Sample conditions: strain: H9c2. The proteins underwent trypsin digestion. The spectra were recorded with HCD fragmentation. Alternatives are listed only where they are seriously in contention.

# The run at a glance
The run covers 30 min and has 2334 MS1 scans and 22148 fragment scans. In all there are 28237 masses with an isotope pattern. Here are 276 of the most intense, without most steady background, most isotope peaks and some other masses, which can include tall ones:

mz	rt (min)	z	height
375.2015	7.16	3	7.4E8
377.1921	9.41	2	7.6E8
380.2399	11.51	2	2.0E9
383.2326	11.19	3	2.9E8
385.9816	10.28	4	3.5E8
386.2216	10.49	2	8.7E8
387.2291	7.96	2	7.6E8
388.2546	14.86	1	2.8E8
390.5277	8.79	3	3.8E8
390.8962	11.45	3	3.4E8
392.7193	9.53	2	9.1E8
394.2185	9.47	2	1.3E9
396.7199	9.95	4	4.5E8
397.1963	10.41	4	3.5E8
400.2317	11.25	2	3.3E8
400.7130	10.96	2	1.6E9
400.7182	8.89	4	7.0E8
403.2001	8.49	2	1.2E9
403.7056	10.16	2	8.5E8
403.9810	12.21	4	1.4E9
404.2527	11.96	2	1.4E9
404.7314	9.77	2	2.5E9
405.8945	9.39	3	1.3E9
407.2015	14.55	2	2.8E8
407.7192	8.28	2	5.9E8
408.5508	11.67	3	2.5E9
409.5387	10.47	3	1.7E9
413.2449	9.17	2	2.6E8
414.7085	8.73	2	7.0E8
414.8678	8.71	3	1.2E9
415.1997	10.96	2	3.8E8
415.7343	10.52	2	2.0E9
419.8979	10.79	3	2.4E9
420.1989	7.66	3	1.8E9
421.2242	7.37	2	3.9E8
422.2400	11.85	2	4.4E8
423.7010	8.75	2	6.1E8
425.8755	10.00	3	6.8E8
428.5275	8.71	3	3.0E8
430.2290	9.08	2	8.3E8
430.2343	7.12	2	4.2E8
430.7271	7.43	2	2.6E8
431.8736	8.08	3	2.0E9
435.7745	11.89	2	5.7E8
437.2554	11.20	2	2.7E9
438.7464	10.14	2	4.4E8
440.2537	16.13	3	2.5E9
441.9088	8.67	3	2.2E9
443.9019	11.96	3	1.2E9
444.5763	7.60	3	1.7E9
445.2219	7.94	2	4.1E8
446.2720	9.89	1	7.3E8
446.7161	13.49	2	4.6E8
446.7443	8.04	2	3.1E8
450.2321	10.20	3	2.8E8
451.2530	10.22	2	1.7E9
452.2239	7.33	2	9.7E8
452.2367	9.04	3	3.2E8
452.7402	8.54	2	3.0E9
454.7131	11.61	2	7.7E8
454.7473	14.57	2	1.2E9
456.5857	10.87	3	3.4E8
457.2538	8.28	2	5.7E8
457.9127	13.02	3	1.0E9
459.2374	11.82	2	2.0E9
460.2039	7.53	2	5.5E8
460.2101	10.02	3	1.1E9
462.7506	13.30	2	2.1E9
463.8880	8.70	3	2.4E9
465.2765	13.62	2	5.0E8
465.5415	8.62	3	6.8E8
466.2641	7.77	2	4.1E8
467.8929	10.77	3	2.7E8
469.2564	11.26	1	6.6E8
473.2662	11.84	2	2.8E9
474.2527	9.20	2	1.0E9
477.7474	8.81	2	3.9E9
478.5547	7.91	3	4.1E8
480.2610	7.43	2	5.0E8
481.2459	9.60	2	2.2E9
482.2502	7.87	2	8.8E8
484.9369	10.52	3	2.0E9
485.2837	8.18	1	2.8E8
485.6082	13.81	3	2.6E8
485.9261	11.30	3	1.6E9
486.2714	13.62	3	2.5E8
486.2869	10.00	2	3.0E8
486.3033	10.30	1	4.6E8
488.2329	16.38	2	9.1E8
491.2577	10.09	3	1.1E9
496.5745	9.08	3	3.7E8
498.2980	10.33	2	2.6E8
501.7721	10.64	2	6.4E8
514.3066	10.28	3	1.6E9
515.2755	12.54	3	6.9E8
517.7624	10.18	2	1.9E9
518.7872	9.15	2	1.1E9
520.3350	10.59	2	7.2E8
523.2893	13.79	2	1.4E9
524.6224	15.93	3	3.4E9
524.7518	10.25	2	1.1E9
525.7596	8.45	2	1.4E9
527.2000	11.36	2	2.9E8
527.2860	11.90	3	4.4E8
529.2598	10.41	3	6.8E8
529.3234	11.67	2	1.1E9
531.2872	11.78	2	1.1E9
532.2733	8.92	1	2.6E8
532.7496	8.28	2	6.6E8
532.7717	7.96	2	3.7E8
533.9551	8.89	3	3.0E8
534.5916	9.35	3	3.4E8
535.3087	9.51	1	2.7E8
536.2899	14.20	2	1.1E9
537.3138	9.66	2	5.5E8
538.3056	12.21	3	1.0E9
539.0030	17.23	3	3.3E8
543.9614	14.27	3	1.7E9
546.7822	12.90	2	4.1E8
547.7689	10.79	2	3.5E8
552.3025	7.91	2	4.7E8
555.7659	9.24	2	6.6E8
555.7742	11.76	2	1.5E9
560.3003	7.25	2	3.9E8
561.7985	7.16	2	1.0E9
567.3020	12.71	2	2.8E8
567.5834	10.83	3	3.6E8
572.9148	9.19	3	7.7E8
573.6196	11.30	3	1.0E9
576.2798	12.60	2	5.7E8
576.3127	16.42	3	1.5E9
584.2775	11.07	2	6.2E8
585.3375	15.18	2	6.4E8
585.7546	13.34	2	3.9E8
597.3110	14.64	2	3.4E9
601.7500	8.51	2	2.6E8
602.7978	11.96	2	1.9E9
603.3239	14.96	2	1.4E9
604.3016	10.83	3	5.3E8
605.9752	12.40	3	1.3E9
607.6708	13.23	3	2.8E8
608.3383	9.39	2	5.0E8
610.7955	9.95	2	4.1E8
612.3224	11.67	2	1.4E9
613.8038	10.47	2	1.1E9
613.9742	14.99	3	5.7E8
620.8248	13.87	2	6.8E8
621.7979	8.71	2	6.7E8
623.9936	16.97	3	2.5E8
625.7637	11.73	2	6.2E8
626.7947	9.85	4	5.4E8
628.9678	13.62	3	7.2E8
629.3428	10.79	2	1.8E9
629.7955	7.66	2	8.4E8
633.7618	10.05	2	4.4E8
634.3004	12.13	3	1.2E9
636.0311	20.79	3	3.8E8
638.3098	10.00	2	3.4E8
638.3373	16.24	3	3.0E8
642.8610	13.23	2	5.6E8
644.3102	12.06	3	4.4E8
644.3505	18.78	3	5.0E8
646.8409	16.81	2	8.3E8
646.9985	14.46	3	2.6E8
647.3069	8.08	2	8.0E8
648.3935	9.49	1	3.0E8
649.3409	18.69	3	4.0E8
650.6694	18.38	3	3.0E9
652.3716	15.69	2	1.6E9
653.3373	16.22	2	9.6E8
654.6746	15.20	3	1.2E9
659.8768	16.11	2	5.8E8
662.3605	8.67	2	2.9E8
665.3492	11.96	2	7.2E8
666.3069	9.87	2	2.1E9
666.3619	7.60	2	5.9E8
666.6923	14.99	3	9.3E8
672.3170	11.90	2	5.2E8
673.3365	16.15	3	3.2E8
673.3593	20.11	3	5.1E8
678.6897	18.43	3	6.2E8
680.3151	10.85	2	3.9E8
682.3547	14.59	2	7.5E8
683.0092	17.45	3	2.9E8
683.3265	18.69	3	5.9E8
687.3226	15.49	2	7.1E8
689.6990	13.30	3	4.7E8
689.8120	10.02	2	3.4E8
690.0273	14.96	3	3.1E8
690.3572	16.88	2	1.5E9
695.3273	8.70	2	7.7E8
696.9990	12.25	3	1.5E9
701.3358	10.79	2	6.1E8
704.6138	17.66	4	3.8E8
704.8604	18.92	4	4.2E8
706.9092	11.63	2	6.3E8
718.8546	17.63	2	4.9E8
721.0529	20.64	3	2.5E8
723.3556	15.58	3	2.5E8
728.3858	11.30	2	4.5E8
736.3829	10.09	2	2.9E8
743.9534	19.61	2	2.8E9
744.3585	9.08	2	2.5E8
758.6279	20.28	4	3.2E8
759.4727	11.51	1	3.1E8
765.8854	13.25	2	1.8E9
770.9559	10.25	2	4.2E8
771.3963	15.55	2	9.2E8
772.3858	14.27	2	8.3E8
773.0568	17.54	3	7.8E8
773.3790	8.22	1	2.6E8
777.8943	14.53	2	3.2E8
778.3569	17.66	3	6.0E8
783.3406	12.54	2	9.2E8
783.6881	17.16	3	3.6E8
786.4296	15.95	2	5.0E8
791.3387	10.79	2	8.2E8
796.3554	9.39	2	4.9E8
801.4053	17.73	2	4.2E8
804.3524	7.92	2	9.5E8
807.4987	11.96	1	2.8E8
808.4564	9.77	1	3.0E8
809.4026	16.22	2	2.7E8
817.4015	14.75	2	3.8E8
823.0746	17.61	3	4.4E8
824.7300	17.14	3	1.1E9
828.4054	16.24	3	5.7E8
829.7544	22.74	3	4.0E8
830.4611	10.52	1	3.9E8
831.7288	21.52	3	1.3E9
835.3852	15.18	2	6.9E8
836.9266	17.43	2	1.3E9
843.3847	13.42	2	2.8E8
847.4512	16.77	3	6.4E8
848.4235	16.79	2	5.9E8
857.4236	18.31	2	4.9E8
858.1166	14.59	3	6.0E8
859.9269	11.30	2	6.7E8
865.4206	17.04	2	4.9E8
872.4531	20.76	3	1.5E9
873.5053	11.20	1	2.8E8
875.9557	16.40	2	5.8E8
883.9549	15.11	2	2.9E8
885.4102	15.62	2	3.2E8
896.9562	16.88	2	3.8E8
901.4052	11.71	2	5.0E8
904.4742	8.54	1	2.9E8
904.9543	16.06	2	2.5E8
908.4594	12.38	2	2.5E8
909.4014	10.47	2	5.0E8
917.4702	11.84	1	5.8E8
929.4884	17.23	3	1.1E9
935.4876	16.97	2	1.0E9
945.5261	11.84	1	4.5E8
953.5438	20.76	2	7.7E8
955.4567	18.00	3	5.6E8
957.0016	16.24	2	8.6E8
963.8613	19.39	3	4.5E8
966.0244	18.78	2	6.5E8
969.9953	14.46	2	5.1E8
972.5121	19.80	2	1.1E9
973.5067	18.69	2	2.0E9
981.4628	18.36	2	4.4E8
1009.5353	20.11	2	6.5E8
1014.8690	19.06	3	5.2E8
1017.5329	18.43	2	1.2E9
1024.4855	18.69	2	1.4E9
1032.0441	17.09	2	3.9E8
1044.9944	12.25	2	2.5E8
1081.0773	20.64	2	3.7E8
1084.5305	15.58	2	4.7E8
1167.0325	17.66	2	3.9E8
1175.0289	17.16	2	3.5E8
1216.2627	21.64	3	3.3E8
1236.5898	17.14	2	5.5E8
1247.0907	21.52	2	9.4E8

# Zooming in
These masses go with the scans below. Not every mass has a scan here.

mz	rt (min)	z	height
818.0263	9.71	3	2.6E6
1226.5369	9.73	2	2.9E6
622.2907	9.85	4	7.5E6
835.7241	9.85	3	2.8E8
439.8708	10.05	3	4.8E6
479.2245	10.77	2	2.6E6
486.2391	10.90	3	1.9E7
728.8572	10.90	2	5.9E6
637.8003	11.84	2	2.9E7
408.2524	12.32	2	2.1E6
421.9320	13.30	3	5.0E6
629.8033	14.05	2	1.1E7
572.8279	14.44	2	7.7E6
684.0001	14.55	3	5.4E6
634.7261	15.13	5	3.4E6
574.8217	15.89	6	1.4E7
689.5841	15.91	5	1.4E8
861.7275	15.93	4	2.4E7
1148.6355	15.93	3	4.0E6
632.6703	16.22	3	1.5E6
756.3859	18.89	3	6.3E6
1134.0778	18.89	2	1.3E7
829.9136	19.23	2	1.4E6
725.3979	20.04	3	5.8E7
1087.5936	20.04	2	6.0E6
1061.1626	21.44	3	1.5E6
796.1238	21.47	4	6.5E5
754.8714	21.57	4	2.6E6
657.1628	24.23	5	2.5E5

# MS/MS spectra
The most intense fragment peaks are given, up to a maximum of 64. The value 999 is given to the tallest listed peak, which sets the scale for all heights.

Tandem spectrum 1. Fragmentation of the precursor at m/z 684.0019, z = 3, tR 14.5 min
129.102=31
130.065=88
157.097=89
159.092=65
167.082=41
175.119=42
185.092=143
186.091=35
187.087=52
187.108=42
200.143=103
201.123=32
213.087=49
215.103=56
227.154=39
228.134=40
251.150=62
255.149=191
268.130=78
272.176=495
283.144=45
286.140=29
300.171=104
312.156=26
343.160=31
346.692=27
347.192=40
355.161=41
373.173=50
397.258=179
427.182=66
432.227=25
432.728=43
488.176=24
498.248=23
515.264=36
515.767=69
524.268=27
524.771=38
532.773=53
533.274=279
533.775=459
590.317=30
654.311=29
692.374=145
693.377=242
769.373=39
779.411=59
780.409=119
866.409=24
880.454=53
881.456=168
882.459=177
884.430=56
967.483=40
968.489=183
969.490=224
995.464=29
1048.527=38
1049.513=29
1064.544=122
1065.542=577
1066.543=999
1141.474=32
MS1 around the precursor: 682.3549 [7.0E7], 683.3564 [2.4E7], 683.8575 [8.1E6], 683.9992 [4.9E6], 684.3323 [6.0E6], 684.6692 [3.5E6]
Fragment ions:
y3 +HLK	397.258
y7	884.430
y13++	769.373
b2 +VD	215.103
y1-H2O	129.102
y7-H2O	866.409
y8-NH3	995.464
y11-H2O++	654.311
a2	187.108
Imm-W	159.092
Match: VDINAPDVDVQGPDW(diox)HLK (prob. 35%)

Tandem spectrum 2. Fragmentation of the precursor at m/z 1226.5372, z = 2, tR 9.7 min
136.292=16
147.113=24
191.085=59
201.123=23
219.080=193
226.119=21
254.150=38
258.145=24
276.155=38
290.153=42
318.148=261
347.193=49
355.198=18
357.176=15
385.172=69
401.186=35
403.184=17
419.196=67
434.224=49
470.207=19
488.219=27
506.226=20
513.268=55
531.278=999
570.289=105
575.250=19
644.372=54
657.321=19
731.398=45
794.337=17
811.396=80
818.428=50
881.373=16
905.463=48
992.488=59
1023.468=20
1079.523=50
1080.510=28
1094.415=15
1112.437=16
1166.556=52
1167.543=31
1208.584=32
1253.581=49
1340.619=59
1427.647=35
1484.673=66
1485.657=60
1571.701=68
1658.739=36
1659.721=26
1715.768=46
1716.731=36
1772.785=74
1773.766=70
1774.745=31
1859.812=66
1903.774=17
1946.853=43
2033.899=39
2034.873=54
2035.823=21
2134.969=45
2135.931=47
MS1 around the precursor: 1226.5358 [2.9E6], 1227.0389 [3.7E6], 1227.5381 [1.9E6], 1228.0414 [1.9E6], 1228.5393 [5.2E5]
Fragment ions:
y1 +K	147.113
y2 +E	276.155
y3 +A	347.193
y4 +S	434.224
y5 +P	531.278
y6 +I	644.372
y7 +S	731.398
y8 +S	818.428
y9 +S	905.463
y10 +S	992.488
y11 +S	1079.523
y12 +S	1166.556
y13 +S	1253.581
y14 +S	1340.619
y15 +S	1427.647
y16 +G	1484.673
y17 +S	1571.701
y18 +S	1658.739
y19 +G	1715.768
y20 +G	1772.785
y21 +S	1859.812
y22 +S	1946.853
y23 +S	2033.899
b2 +M(ox)A	219.080
b3 +V	318.148
b4 +T	419.196
b5 +S	506.226
b9	794.337
b10 +S	881.373
b13 +SGS	1112.437
y2-H2O	258.145
y5-H2O	513.268
b3-CH4SO	254.150
b4-CH4SO	355.198
b4-H2O	401.186
b5-H2O	488.219
b6-H2O	575.250
b22-H2O	1903.774
a2	191.085
a3	290.153
internal VT	201.123
internal PSAE	385.172
Match: M(ox)AVTSSSGGSSGSSSSSSSSSIPSAEK (prob. 99%)

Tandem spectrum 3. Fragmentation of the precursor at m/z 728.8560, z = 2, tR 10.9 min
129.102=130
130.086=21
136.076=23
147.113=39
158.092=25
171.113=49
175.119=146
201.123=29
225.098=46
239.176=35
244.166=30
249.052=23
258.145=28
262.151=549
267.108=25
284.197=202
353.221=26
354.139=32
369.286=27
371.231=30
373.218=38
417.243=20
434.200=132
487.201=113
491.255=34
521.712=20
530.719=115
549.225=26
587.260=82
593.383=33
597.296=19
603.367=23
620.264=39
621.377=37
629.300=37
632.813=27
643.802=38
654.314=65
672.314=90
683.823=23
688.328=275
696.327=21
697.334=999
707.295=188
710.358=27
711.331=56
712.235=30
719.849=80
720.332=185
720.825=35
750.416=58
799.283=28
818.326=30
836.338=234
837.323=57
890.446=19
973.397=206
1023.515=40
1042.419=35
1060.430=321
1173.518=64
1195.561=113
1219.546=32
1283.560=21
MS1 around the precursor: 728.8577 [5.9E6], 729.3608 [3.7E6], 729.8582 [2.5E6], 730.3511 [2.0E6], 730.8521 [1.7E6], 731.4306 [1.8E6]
Fragment ions:
y1 +R	175.119
y2 +S	262.151
y4 +GD	434.200
y5 +D	549.225
y6 +A	620.264
y7 +S	707.295
y8 +E	836.338
y9 +H	973.397
y9++	487.201
y10 +S	1060.430
y10++	530.719
y11 +L	1173.518
y11++	587.260
y12++ +L	643.802
y13++ +G	672.314
b2 +LG	171.113
b3 +L	284.197
b6 +LSH	621.377
b7 +E	750.416
b10 +SAD	1023.515
b12 +GD	1195.561
y1-NH3	158.092
y8-H2O	818.326
y10-H2O	1042.419
y10-H2O++	521.712
b6-H2O	603.367
p-H2O++	719.849
internal LS	201.123
internal SH	225.098
internal HE	267.108
internal SHE	354.139
internal GLLS	371.231
Match: LGLLSHESADGDSR (prob. 99%)

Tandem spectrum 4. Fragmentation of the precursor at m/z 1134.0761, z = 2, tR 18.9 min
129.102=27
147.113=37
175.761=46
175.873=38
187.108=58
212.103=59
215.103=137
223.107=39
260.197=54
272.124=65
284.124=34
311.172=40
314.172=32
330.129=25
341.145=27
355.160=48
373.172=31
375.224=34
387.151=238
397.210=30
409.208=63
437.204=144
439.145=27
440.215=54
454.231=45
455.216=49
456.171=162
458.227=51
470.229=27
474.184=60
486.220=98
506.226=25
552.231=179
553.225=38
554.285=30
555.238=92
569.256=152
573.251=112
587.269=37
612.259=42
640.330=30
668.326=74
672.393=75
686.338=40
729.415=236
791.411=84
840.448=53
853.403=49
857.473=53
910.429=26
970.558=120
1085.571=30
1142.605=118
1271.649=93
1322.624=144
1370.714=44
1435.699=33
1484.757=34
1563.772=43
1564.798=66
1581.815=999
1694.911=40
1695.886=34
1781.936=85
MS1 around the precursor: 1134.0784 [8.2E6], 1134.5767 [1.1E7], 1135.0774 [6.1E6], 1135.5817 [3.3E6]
Fragment ions:
y1 +K	147.113
y2 +I	260.197
y3 +D	375.224
y6 +PSL	672.393
y7 +G	729.415
y8 +Q	857.473
y9 +L	970.558
y11 +GD	1142.605
y12 +E	1271.649
y13 +V	1370.714
y14 +N	1484.757
y15 +P	1581.815
y15++	791.411
y16 +I	1694.911
y17 +S	1781.936
b3 +GDV	272.124
b4 +D	387.151
b5 +V	486.220
b6 +S	573.251
b7 +I	686.338
y1-H2O	129.102
y8-NH3	840.448
y15-NH3	1564.798
b6-H2O	555.238
b7-H2O	668.326
a5	458.227
internal VS	187.108
internal PN	212.103
internal DV	215.103
internal PNV	311.172
internal VDV	314.172
internal DVD	330.129
internal PNVE	440.215
internal PNVEGD	612.259
Match: GDVDVSIPNVEGDLQGPSLDIK (prob. 99%)

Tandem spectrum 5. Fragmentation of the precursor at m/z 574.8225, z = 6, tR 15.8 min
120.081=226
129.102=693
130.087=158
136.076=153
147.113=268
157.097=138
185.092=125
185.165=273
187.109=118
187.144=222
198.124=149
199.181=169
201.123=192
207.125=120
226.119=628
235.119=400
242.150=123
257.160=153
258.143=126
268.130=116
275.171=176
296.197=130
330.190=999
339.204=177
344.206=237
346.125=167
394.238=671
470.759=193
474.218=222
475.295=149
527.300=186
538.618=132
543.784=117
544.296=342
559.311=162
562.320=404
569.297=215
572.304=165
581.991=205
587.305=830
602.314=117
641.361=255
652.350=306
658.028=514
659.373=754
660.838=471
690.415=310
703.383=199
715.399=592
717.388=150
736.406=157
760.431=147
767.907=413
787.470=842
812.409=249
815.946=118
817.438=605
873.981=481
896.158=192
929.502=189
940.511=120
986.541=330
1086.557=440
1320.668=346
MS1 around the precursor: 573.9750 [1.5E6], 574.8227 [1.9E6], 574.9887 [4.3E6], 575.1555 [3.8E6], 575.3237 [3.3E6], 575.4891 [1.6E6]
Fragment ions:
y1 +K	147.113
y2 +Q	275.171
y5 +STV	562.320
y6 +P	659.373
y6++	330.190
y16++	873.981
b2++ +KK	129.102
b5 +TDE	602.314
b6 +L	715.399
b8 +PQ	940.511
b8++	470.759
b9++ +L	527.300
b24+++	896.158
y1-NH3	130.087
y2-H2O	257.160
y2-NH3	258.143
y6-H2O	641.361
internal LPQ	339.204
internal TDE	346.125
internal KTDE	474.218
Match: KKTDELPQLVTLPHPNLHGPEILDVPSTVQK (prob. 90%)

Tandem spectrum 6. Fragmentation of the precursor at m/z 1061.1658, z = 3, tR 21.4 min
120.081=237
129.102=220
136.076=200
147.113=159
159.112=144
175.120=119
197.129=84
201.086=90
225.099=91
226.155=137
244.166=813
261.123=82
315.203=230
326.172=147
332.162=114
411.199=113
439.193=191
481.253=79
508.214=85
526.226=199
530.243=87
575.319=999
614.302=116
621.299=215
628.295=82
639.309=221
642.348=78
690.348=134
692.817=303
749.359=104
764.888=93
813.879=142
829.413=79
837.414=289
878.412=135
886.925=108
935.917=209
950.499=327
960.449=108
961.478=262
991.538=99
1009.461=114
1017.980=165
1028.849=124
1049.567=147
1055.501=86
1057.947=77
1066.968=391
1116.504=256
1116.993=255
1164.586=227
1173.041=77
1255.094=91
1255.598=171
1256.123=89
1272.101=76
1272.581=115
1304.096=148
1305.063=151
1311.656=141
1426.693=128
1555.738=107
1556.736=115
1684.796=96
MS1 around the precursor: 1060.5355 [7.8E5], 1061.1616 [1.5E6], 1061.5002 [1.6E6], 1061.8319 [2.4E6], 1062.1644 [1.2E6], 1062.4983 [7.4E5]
Fragment ions:
y1 +K	147.113
y2 +P	244.166
y3 +A	315.203
y5 +PY	575.319
y6 +D	690.348
y7 +F	837.414
y8 +I	950.499
y9 +V	1049.567
y10 +D	1164.586
y11 +F	1311.656
y12 +D	1426.693
y13 +E	1555.738
y21++	1272.101
b4	439.193
b5 +S	526.226
b6 +L	639.309
b11	1255.598
b11++	628.295
b12++ +E	692.817
b13++ +L	749.359
b14++ +E	813.879
b15++ +E	878.412
b16++ +D	935.917
b17++ +F	1009.461
b18++ +D	1066.968
b19++ +V	1116.504
b20++ +I	1173.041
b22++ +FD	1304.096
y1-H2O	129.102
y2-H2O	226.155
b5-H2O	508.214
b6-H2O	621.299
b9-H3PO4	961.478
b9-H3PO4++	481.253
b14-H3PO4++	764.888
b15-H3PO4++	829.413
b16-H3PO4++	886.925
b18-H3PO4++	1017.980
b18-H2O++	1057.947
b22-H3PO4++	1255.094
a2	159.112
a4	411.199
p-NH3+++	1055.501
internal PV	197.129
internal HS	225.099
internal PY	261.123
internal PVE	326.172
internal PYA	332.162
Imm-F	120.081
Imm-Y	136.076
y13 isotope	1556.736
Match: SVDHSLPRS(ph)PVELEEDFDVIFDPYAPK (prob. 90%); else SVDHSIPRS(ph)PVELEEDFDVIFDPYAPK (prob. 10%)
The sequence fits with Ile and with Leu.

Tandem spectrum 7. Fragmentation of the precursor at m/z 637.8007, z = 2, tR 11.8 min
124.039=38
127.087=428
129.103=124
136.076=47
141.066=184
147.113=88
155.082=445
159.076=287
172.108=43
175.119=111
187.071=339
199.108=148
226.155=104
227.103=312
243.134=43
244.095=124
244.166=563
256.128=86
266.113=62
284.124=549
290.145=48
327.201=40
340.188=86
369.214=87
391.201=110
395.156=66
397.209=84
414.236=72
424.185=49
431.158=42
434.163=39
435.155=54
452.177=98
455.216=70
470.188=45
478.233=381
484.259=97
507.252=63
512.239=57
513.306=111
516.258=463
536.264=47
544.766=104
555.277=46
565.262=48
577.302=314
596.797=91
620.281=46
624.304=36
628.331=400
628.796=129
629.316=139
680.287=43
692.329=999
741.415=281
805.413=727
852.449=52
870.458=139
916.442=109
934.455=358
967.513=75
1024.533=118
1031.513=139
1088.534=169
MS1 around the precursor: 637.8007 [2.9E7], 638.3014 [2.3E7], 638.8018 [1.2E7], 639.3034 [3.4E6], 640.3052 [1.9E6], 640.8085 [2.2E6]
Fragment ions:
y1 +K	147.113
y2 +P	244.166
y3 +M(ox)	391.201
y4 +S	478.233
y5 +V	577.302
y6 +D	692.329
y7 +L	805.413
y8 +E	934.455
y9 +P	1031.513
y9++	516.258
y10 +G	1088.534
y10++	544.766
b2 +GE	187.071
b3 +G	244.095
b5 +PE	470.188
y1-H2O	129.103
y2-H2O	226.155
y3-CH4SO	327.201
y4-CH4SO	414.236
y5-CH4SO	513.306
y6-CH4SO	628.331
y7-CH4SO	741.415
y8-CH4SO	870.458
y8-H2O	916.442
y9-CH4SO	967.513
y9-CH4SO++	484.259
y9-H2O++	507.252
y10-CH4SO	1024.533
b5-H2O	452.177
b6-H2O	565.262
b7-H2O	680.287
a2	159.076
p-H2O++	628.796
internal GP-CO	127.087
internal GP	155.082
internal PE-CO	199.108
internal PE	227.103
internal EL	243.134
internal EGP-H2O	266.113
internal EGP	284.124
internal PEL	340.188
internal GPEL	397.209
internal PELD	455.216
Match: GEGPELDVSM(ox)PK (prob. 99%)

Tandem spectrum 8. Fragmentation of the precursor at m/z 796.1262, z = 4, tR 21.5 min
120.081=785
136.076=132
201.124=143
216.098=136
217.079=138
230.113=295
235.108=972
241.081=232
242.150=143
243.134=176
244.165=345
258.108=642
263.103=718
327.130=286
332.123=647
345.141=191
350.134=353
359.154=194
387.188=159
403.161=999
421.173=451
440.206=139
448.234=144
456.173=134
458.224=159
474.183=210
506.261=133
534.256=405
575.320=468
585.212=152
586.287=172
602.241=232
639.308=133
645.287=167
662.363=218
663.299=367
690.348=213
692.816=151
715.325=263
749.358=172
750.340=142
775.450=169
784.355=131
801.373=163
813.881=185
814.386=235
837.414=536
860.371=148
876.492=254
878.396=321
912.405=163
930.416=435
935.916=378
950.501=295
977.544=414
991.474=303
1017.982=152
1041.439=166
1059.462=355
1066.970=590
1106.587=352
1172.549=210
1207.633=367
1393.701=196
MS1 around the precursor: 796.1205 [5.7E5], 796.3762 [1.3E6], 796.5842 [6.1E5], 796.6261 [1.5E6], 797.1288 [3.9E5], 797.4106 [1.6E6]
The same neutral mass as scan 6, in a different charge state and at about the same time. Shared peaks include that scan's b15++, b16++, b18++, y2, y5, y6, y7 and y8.
Fragment ions:
y2 +PK	244.165
y5 +PYA	575.320
y6 +D	690.348
y7 +F	837.414
y8 +I	950.501
b6	639.308
b9 +PRS(ph)	1059.462
b12++ +PVE	692.816
b13++ +L	749.358
b14++ +E	813.881
b15++ +E	878.396
b16++ +D	935.916
b18++ +FD	1066.970
b18-H3PO4++	1017.982
Imm-F	120.081
Imm-Y	136.076
b14++ isotope	814.386
Match: SVDHSLPRS(ph)PVELEEDFDVIFDPYAPK (prob. 85%); else SVDHSIPRS(ph)PVELEEDFDVIFDPYAPK (prob. 10%)
The sequence fits with Ile and with Leu.

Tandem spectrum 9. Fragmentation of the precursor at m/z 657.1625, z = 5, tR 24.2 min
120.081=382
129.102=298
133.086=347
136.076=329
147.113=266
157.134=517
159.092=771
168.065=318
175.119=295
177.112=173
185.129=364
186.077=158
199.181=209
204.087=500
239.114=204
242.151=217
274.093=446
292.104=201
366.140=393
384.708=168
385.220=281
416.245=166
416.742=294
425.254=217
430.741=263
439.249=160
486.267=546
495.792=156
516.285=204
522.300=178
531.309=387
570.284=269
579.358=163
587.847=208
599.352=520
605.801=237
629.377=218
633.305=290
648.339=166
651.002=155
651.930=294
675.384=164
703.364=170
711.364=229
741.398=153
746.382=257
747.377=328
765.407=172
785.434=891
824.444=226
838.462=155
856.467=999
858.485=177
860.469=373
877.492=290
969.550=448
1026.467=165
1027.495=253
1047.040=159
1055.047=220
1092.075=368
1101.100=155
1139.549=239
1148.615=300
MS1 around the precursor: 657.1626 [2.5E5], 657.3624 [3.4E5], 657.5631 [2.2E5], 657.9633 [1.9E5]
Fragment ions:
y1 +K	147.113
y3 +HT	385.220
y4 +T	486.267
y5 +L	599.352
y6 +W	785.434
y7 +A	856.467
y8 +L	969.550
y14++	824.444
y18+++	703.364
b8	877.492
b8++	439.249
b9++ +L	495.792
b10++ +A	531.309
b11++ +L	587.847
y1-H2O	129.102
y6-NH3++	384.708
y7-H2O	838.462
b7-NH3	747.377
b8-NH3	860.469
b8-NH3++	430.741
b10-H2O++	522.300
b20-NH3++	1092.075
b21-NH3++	1148.615
internal AL-CO	157.134
internal AL	185.129
internal TH	239.114
internal GAL	242.151
Imm-F	120.081
Imm-W	159.092
Match: QHKLEGALLALGQFQHALDELLAWLTHTK (prob. 90%)

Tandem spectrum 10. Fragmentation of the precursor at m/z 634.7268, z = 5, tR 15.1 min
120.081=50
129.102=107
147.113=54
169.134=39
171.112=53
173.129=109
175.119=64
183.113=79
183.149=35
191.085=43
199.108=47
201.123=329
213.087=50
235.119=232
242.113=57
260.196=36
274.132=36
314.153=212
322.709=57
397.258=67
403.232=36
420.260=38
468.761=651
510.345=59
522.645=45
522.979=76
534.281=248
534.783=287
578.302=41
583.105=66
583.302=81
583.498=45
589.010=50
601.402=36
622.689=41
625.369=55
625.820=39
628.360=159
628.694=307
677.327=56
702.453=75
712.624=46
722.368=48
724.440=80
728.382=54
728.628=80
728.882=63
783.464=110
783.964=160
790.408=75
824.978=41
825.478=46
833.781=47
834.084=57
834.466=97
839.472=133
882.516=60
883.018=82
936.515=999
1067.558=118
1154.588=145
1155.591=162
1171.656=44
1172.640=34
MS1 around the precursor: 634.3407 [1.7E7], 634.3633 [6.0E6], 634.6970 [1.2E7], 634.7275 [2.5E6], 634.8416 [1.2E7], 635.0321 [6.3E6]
Fragment ions:
y1 +R	175.119
y3 +LD	403.232
y5++ +LK	322.709
b3-H2O	242.113
Match: GTTPVSKPLEDIEARPDM(ox)QLESDLKLDR (prob. 60%)
Further peaks fit a co-eluting peptide: ISMPDVDLHLK, charge 2, m/z 634.34; its peaks: y1 147.113, b2 201.123, y2 260.196, y3 397.258, y5 625.369, y6 724.440, y8 936.515, y9 1067.558, y10 1154.588

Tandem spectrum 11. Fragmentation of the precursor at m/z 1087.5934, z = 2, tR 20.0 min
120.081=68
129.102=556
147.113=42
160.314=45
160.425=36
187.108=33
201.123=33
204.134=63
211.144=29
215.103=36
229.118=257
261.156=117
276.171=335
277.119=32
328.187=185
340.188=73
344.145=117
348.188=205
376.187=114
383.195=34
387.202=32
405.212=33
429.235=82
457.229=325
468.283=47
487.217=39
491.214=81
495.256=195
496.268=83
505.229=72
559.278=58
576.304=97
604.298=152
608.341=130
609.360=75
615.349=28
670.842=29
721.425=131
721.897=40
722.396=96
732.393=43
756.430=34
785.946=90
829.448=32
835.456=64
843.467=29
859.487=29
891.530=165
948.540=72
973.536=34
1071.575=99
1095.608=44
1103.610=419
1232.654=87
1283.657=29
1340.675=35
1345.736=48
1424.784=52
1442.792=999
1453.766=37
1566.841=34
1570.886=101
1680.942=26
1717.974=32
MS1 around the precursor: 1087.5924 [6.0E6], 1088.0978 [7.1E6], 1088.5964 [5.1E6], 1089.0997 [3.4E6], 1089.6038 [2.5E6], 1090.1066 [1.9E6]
Fragment ions:
y1 +K	147.113
y2 +G	204.134
y3 +G	261.156
y4 +S	348.188
y5 +F	495.256
y6 +L	608.341
y7 +L	721.425
y9 +GI	891.530
y11 +PD	1103.610
y12 +E	1232.654
y13 +L	1345.736
y14 +P	1442.792
y14++	721.897
y15 +K	1570.886
y15++	785.946
y16++ +F	859.487
y18++ +VE	973.536
b2 +LD	229.118
b3 +V	328.187
b4 +E	457.229
b5 +F	604.298
b6 +K	732.393
b7 +P	829.448
b9 +LE	1071.575
b11 +PD	1283.657
b12 +G	1340.675
b12++	670.842
b13 +I	1453.766
b14 +L	1566.841
y1-H2O	129.102
y2-NH3	187.108
y14-H2O	1424.784
b10-NH3++	576.304
a2	201.123
a4	429.235
internal PL	211.144
internal DV	215.103
internal FK	276.171
internal EF	277.119
internal PLE	340.188
internal DVE	344.145
internal VEF	376.187
internal PDGI	383.195
internal EFK-H2O	387.202
internal EFK	405.212
internal KPLE	468.283
internal DVEF	491.214
internal PDGILL	609.360
Imm-F	120.081
Match: LDVEFKPLEPDGILLFSGGK (prob. 99%)

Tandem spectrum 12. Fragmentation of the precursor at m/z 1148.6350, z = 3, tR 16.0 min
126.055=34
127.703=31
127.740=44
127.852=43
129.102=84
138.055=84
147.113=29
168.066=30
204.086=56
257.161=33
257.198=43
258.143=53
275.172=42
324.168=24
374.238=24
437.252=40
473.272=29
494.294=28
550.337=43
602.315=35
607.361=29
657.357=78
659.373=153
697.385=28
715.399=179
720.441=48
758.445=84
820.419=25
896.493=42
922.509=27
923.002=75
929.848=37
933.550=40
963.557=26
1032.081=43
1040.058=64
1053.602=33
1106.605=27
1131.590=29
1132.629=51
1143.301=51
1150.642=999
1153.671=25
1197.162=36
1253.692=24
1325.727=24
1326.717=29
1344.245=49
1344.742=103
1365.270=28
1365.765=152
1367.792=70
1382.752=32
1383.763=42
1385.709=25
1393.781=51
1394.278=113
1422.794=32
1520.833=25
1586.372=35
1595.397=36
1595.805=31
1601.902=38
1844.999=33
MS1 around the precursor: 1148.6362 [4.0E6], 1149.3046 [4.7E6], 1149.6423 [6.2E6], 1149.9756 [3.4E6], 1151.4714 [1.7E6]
The same neutral mass as scan 5, in a different charge state and at about the same time. The peaks in common include that scan's b2++, b5, b6, y1, y2 and y6.
Fragment ions:
y1 +K	147.113
y2 +Q	275.172
y3 +V	374.238
y6 +PST	659.373
y7 +V	758.445
y12	1325.727
y13 +G	1382.752
y17++	922.509
y25++	1365.270
b2 +KK	257.198
b2++	129.102
b4 +TD	473.272
b5 +E	602.315
b6 +L	715.399
b9 +PQL	1053.602
y2-H2O	257.161
y2-NH3	258.143
b6-H2O	697.385
y13 isotope	1383.763
Match: KKTDELPQLVTLPHPNLHGPEILDVPSTVQK (prob. 90%)

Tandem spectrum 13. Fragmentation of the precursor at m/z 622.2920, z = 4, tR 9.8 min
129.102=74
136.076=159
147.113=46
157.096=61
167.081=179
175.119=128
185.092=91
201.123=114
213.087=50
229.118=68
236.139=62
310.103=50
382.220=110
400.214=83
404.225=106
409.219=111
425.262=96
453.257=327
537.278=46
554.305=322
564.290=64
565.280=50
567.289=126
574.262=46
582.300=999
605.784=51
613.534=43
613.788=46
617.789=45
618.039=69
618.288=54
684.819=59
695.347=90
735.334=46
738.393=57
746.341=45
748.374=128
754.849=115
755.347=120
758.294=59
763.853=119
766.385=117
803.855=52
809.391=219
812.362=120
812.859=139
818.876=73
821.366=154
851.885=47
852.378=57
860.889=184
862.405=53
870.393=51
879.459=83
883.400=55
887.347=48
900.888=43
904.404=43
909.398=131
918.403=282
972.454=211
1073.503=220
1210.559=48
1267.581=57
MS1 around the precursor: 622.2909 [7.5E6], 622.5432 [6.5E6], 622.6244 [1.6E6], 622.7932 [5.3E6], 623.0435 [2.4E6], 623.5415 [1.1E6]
Fragment ions: nothing assigned
Match: unassigned

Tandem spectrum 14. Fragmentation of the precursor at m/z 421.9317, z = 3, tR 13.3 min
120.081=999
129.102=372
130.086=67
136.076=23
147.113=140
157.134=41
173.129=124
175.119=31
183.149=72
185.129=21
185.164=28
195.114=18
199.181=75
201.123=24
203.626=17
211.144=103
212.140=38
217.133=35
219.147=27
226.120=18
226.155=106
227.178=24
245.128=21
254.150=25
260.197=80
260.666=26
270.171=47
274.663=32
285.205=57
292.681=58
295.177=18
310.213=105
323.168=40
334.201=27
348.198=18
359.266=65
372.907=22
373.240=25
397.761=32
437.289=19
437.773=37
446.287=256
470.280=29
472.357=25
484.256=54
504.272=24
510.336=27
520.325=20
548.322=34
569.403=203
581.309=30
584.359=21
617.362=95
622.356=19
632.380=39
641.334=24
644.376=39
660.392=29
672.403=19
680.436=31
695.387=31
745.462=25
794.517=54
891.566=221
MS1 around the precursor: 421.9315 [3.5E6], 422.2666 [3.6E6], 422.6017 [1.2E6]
Fragment ions:
y1 +K	147.113
y2 +L	260.197
y3 +V	359.266
y5 +PI	569.403
y5++	285.205
y7 +PQ	794.517
y7++	397.761
y8 +P	891.566
y8++	446.287
y9++ +K	510.336
y10+++ +P	372.907
b2 +FP	245.128
b4 +KP	470.280
b6 +PQ	695.387
b6++	348.198
y1-H2O	129.102
y1-NH3	130.086
y6-NH3	680.436
y8-NH3++	437.773
a2	217.133
internal PI-CO	183.149
internal PP	195.114
internal PI	211.144
internal PQ	226.120
internal PK	226.155
internal PIV	310.213
internal PKPPQ	548.322
internal PPQPIV	632.380
Imm-F	120.081
y10+++ isotope	373.240
Match: FPKPPQPIVLK (prob. 99%)

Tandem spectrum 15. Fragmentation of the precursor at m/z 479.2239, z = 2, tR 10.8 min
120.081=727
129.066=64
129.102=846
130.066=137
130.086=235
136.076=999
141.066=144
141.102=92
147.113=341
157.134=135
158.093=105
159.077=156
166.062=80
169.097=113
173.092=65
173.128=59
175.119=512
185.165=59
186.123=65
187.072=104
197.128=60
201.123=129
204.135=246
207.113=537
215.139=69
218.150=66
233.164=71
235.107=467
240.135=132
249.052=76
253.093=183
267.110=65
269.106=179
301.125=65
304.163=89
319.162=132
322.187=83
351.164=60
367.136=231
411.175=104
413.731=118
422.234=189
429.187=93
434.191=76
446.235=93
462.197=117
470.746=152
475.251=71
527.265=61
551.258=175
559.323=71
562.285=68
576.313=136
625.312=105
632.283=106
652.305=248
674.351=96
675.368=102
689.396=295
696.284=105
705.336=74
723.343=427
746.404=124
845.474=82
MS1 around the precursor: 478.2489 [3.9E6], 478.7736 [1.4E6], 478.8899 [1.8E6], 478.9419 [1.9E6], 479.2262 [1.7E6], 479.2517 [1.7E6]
Fragment ions:
y1 +R	175.119
y5	551.258
y6 +T	652.305
y7 +A	723.343
b2 +AY	235.107
y1-NH3	158.093
y7-H2O	705.336
a2	207.113
Imm-F	120.081
Imm-Y	136.076
Match: AYATGFGDR (prob. 99%)

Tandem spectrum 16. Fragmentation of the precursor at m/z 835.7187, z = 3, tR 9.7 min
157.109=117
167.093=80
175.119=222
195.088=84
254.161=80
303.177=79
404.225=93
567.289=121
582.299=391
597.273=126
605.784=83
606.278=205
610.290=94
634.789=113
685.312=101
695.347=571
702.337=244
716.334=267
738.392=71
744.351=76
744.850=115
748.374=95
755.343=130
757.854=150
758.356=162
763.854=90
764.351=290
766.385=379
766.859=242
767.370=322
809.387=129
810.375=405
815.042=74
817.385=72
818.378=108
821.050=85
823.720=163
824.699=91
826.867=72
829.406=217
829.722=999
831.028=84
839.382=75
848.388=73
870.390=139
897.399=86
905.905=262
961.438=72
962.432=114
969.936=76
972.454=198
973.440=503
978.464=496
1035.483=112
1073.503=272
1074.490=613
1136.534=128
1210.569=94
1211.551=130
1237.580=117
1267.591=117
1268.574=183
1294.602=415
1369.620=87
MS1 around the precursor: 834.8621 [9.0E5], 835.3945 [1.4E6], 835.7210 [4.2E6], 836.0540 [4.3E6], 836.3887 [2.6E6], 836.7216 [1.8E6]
Fragment ions:
y1 +R	175.119
y2 +Q	303.177
y3 +T	404.225
y4 +Y	567.289
y5 +Q	695.347
y6 +N(deam)	810.375
y7 +Y	973.440
y8 +T	1074.490
y9 +H	1211.551
y9++	606.278
y10 +G	1268.574
y10++	634.789
y11 +T	1369.620
y11++	685.312
y13++ +GT	764.351
y15++ +PD	870.390
y17++ +PS	962.432
b2 +RP	254.161
b6	582.299
b8 +PS	766.385
b10 +PD	978.464
b11 +G	1035.483
b12 +T	1136.534
b13 +T	1237.580
b14 +G	1294.602
b15++ +H	716.334
b16++ +T	766.859
b17++ +Y	848.388
b18++ +N(deam)	905.905
b19++ +Q	969.936
y1-H2O	157.109
y9-H2O++	597.273
y13-H2O++	755.343
b8-H2O	748.374
b10-NH3	961.438
b13-H2O++	610.290
b16-H2O++	757.854
b16-NH3++	758.356
b17-H2O++	839.382
b18-NH3++	897.399
a8	738.392
p-H2O+++	829.722
internal GH-CO	167.093
internal GH	195.088
Match: RPGAAEPSPDGTTGHTYN(deam)QYTQR (prob. 99%)

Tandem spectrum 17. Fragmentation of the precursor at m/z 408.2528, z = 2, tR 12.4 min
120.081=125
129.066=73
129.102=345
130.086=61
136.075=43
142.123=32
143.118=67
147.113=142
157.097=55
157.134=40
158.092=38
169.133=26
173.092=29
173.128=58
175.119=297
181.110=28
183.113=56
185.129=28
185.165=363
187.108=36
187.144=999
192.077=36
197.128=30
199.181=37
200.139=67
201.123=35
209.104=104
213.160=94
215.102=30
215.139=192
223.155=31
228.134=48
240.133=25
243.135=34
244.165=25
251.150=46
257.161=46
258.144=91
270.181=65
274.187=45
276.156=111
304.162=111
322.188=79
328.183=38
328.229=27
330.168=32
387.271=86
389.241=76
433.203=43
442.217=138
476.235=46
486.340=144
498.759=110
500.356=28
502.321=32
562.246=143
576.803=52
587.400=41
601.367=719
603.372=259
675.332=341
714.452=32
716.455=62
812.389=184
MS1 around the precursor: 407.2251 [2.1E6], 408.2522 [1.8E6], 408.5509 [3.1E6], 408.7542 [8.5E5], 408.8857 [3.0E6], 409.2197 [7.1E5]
Fragment ions:
y1 +R	175.119
y2 +V	274.187
y3 +I	387.271
y4 +V	486.340
y5 +D	601.367
y6 +I	714.452
b2 +TI	215.139
b3 +D	330.168
y1-NH3	158.092
y2-NH3	257.161
b2-H2O	197.128
a2	187.144
Match: TIDVIVR (prob. 99%)
Further peaks fit a co-eluting peptide: AGVLAHLEEER, charge 3, m/z 408.55; its peaks: b2 129.066, b3 228.134, y2 304.162, y3 433.203, y4 562.246, y5 675.332, y6 812.389

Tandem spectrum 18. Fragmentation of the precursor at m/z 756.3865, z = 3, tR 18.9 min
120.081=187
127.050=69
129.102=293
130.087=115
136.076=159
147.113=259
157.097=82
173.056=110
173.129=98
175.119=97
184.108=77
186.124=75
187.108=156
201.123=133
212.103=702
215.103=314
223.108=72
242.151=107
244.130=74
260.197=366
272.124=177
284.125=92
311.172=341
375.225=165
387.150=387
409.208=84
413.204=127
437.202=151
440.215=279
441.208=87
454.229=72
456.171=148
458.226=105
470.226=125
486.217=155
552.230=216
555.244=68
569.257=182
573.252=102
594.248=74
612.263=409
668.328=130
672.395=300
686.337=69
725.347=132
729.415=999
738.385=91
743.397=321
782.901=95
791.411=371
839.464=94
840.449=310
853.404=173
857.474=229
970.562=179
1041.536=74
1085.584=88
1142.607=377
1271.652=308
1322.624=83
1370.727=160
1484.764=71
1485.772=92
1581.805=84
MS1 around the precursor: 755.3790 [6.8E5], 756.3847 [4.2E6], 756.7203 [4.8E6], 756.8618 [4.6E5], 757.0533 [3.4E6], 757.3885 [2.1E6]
The same neutral mass as scan 4, at another charge and at about the same time. Shared peaks include scan 4's y8, y9, y11, y12, y13, y14, y15 and y15++.
Fragment ions:
y1 +K	147.113
y2 +I	260.197
y3 +D	375.225
y6 +PSL	672.395
y7 +G	729.415
y8 +Q	857.474
y9 +L	970.562
y10 +D	1085.584
y11 +G	1142.607
y12 +E	1271.652
y13 +V	1370.727
y14 +N	1484.764
y15 +P	1581.805
y15++	791.411
b2 +GD	173.056
b3 +V	272.124
b4 +D	387.150
b5 +V	486.217
b6 +S	573.252
b7 +I	686.337
y1-H2O	129.102
y1-NH3	130.087
y8-H2O	839.464
y8-NH3	840.449
y15-NH3++	782.901
b6-H2O	555.244
b7-H2O	668.328
a3	244.130
a5	458.226
internal SI-CO	173.129
internal PN-CO	184.108
internal VS	187.108
internal SI	201.123
internal PN	212.103
internal DV	215.103
internal LQ	242.151
internal PNV	311.172
internal PSLD	413.204
internal PNVE	440.215
internal PNVEGD	612.263
y14 isotope	1485.772
Match: GDVDVSIPNVEGDLQGPSLDIK (prob. 99%)

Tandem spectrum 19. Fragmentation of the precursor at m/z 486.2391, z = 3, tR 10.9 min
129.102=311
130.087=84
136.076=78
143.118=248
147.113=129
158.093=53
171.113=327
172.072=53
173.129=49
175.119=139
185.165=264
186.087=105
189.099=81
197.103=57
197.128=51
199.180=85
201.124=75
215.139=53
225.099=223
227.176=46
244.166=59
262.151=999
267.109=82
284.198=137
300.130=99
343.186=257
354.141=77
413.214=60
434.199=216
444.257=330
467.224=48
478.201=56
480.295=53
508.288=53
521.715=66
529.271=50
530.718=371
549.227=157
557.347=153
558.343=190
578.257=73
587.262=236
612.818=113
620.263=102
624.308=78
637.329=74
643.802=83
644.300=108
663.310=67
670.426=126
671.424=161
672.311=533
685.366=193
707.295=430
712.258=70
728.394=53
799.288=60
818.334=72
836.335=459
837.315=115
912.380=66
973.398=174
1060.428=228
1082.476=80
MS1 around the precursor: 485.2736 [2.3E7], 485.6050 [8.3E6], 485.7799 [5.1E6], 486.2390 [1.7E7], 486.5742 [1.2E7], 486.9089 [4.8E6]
Same neutral mass as scan 3, in a different charge state and at about the same time. Recurring here: scan 3's y7, y8, y9, y10, y10++, y11++, y12++ and y13++.
Fragment ions:
y1 +R	175.119
y2 +S	262.151
y4 +GD	434.199
y5 +D	549.227
y6 +A	620.263
y7 +S	707.295
y8 +E	836.335
y9 +H	973.398
y10 +S	1060.428
y10++	530.718
y11++ +L	587.262
y12++ +L	643.802
y13++ +G	672.311
b2 +LG	171.113
b3 +L	284.198
y1-NH3	158.093
y8-H2O	818.334
y9-H2O++	478.201
y10-H2O++	521.715
y11-H2O++	578.257
y13-H2O++	663.310
a2	143.118
internal LS-CO	173.129
internal SH-CO	197.103
internal LL-CO	199.180
internal LS	201.124
internal SH	225.099
internal LL	227.176
internal HE	267.109
internal SHE	354.141
internal LSHE	467.224
y12++ isotope	644.300
Match: LGLLSHESADGDSR (prob. 99%)

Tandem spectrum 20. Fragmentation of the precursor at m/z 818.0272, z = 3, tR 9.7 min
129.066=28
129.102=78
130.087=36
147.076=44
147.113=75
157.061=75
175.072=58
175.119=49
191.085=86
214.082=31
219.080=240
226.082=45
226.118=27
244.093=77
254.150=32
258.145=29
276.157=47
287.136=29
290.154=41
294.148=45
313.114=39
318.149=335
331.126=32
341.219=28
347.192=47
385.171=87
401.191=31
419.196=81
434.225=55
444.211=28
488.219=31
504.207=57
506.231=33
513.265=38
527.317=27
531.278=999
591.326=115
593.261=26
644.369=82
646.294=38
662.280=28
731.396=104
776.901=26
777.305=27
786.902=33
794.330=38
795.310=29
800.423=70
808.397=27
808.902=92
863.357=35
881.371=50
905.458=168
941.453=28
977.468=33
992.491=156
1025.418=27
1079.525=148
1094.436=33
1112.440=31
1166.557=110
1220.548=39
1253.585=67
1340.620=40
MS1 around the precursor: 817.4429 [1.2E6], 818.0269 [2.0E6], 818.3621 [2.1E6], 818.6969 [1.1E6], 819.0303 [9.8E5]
Same neutral mass as scan 2, in a different charge state and at about the same time. Recurring here: that scan's y6, y7, y9, y10, y11, y12, y13 and y14.
Fragment ions:
y1 +K	147.113
y2 +E	276.157
y3 +A	347.192
y4 +S	434.225
y5 +P	531.278
y6 +I	644.369
y7 +S	731.396
y9 +SS	905.458
y10 +S	992.491
y11 +S	1079.525
y12 +S	1166.557
y13 +S	1253.585
y14 +S	1340.620
b2 +M(ox)A	219.080
b3 +V	318.149
b4 +T	419.196
b5 +S	506.231
b6 +S	593.261
b9 +SGG	794.330
b10 +S	881.371
b12 +SG	1025.418
y1-H2O	129.102
y1-NH3	130.087
y2-H2O	258.145
y5-H2O	513.265
y8-H2O	800.423
b3-CH4SO	254.150
b5-H2O	488.219
b7-H2O	662.280
b10-H2O	863.357
b13-H2O	1094.436
a2	191.085
a3	290.154
internal SS-CO	147.076
internal SS-H2O	157.061
internal SS	175.072
internal PSAE	385.171
Match: M(ox)AVTSSSGGSSGSSSSSSSSSIPSAEK (prob. 99%)

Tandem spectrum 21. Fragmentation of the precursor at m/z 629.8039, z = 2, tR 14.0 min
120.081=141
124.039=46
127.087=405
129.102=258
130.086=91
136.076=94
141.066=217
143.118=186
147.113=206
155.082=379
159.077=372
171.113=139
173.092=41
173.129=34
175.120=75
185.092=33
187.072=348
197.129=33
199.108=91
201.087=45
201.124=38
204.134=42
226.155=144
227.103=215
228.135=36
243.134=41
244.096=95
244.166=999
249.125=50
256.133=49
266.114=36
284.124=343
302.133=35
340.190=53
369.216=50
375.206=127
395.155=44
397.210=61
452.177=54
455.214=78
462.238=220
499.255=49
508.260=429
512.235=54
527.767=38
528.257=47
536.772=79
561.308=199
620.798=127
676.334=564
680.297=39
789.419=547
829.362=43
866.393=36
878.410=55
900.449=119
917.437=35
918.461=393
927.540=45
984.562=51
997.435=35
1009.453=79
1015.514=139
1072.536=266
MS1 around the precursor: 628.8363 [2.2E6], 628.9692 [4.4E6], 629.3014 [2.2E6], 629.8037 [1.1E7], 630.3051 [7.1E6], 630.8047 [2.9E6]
Relative to scan 7, this peptide measures about 15.99 Da lighter. The peaks in common include scan 7's b2, b3, y1 and y2. Moved by the same mass: that scan's y3 to 375.206, y4 to 462.238, y5 to 561.308, y6 to 676.334, y7 to 789.419.
Fragment ions:
y1 +K	147.113
y2 +P	244.166
y3 +M	375.206
y4 +S	462.238
y5 +V	561.308
y6 +D	676.334
y7 +L	789.419
y8 +E	918.461
y9 +P	1015.514
y9++	508.260
y10 +G	1072.536
y10++	536.772
b2 +GE	187.072
b3 +G	244.096
y1-H2O	129.102
y1-NH3	130.086
y2-H2O	226.155
y8-H2O	900.449
y9-H2O++	499.255
y10-H2O++	527.767
y10-NH3++	528.257
b5-H2O	452.177
b9-H2O	866.393
b10-H2O	997.435
a2	159.077
p-H2O++	620.798
internal GP-CO	127.087
internal GP	155.082
internal PE-CO	199.108
internal PE	227.103
internal EL	243.134
internal EGP-H2O	266.114
internal EGP	284.124
internal DVS	302.133
internal GPEL	397.210
internal PELD	455.214
Match: GEGPELDVSMPK (prob. 99%)

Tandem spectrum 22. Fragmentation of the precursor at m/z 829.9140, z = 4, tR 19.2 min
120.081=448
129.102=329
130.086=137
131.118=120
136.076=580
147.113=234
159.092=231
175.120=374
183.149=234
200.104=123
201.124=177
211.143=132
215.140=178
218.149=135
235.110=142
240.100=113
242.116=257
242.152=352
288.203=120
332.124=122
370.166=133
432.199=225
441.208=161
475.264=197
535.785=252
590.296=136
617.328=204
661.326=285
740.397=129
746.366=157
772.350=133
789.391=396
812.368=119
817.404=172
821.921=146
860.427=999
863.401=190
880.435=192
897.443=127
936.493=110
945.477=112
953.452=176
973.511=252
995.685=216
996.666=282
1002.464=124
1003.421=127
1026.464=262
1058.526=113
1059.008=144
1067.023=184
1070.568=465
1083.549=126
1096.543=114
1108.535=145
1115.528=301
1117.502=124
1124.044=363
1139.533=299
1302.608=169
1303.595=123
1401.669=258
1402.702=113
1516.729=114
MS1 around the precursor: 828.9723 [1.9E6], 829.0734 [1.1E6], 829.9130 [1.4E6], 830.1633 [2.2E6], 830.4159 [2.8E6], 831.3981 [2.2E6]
Fragment ions:
y1 +K	147.113
y2 +A	218.149
y4 +WA	475.264
y5 +D	590.296
y6 +A	661.326
y7 +Q	789.391
y8 +A	860.427
y9 +L	973.511
y10 +P	1070.568
y10++	535.785
y1-H2O	129.102
y1-NH3	130.086
y2-NH3	201.124
y7-NH3	772.350
Imm-F	120.081
Imm-Y	136.076
Imm-W	159.092
Match: M(ox)AQQAADKYLYVDKNFINNPLAQADWAAK as its M+3 isotope (prob. 40%); else M(ox)AQQAADKYLYVDKN(deam)FINNPLAQADWAAK as its M+2 isotope (prob. 15%); else M(ox)AQQAADKYLYVDKNFIN(deam)NPLAQADWAAK as its M+2 isotope (prob. 10%); else M(ox)AQQAADKYLYVDKNFINN(deam)PLAQADWAAK as its M+2 isotope (prob. 10%)
Either deamidation, or the instrument picked a heavier isotope.

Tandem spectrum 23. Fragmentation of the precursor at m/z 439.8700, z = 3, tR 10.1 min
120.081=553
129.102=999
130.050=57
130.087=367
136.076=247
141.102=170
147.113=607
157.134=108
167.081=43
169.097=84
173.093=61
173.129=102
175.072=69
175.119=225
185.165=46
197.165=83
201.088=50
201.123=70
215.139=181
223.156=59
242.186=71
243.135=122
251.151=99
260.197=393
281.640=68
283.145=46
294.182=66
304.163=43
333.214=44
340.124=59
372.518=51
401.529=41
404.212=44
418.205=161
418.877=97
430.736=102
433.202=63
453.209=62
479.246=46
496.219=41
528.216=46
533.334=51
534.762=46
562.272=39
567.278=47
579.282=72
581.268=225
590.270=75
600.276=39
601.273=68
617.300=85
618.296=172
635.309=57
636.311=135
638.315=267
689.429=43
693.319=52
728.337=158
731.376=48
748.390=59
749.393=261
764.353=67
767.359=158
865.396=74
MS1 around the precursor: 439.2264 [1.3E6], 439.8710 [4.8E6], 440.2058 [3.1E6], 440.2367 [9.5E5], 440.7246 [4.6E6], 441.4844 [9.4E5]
Fragment ions:
y1 +R	175.119
y3 +QD	418.205
y4 +Y	581.268
y5 +F	728.337
y6 +H	865.396
y6++	433.202
y8+++ +HL	372.518
y9+++ +S	401.529
b3 +DSH	340.124
b4 +L	453.209
b5 +H	590.270
a2	175.072
a5	562.272
Imm-F	120.081
Imm-Y	136.076
Match: DSHLHFYQDR (prob. 99%)

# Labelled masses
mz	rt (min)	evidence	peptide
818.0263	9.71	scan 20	M(ox)AVTSSSGGSSGSSSSSSSSSIPSAEK
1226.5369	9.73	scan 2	M(ox)AVTSSSGGSSGSSSSSSSSSIPSAEK
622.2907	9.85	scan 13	unassigned
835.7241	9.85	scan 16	RPGAAEPSPDGTTGHTYN(deam)QYTQR
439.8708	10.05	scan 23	DSHLHFYQDR
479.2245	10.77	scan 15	AYATGFGDR
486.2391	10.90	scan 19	LGLLSHESADGDSR
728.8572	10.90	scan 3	LGLLSHESADGDSR
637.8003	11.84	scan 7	GEGPELDVSM(ox)PK
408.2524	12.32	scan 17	TIDVIVR
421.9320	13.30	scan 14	FPKPPQPIVLK
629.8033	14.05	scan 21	GEGPELDVSMPK
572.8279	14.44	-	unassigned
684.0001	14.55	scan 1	VDINAPDVDVQGPDW(diox)HLK (only a guess)
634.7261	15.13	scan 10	GTTPVSKPLEDIEARPDM(ox)QLESDLKLDR (uncertain)
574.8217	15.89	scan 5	KKTDELPQLVTLPHPNLHGPEILDVPSTVQK
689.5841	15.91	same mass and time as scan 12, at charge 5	KKTDELPQLVTLPHPNLHGPEILDVPSTVQK
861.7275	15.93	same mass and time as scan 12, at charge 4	KKTDELPQLVTLPHPNLHGPEILDVPSTVQK
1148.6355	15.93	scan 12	KKTDELPQLVTLPHPNLHGPEILDVPSTVQK
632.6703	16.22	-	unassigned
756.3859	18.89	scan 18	GDVDVSIPNVEGDLQGPSLDIK
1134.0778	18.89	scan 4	GDVDVSIPNVEGDLQGPSLDIK
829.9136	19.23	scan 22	M(ox)AQQAADKYLYVDKNFINNPLAQADWAAK as its M+3 isotope (only a guess)
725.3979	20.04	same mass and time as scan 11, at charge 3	LDVEFKPLEPDGILLFSGGK
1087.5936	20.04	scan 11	LDVEFKPLEPDGILLFSGGK
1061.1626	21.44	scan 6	SVDHSLPRS(ph)PVELEEDFDVIFDPYAPK
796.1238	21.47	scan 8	SVDHSLPRS(ph)PVELEEDFDVIFDPYAPK
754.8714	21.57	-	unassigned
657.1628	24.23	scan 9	QHKLEGALLALGQFQHALDELLAWLTHTK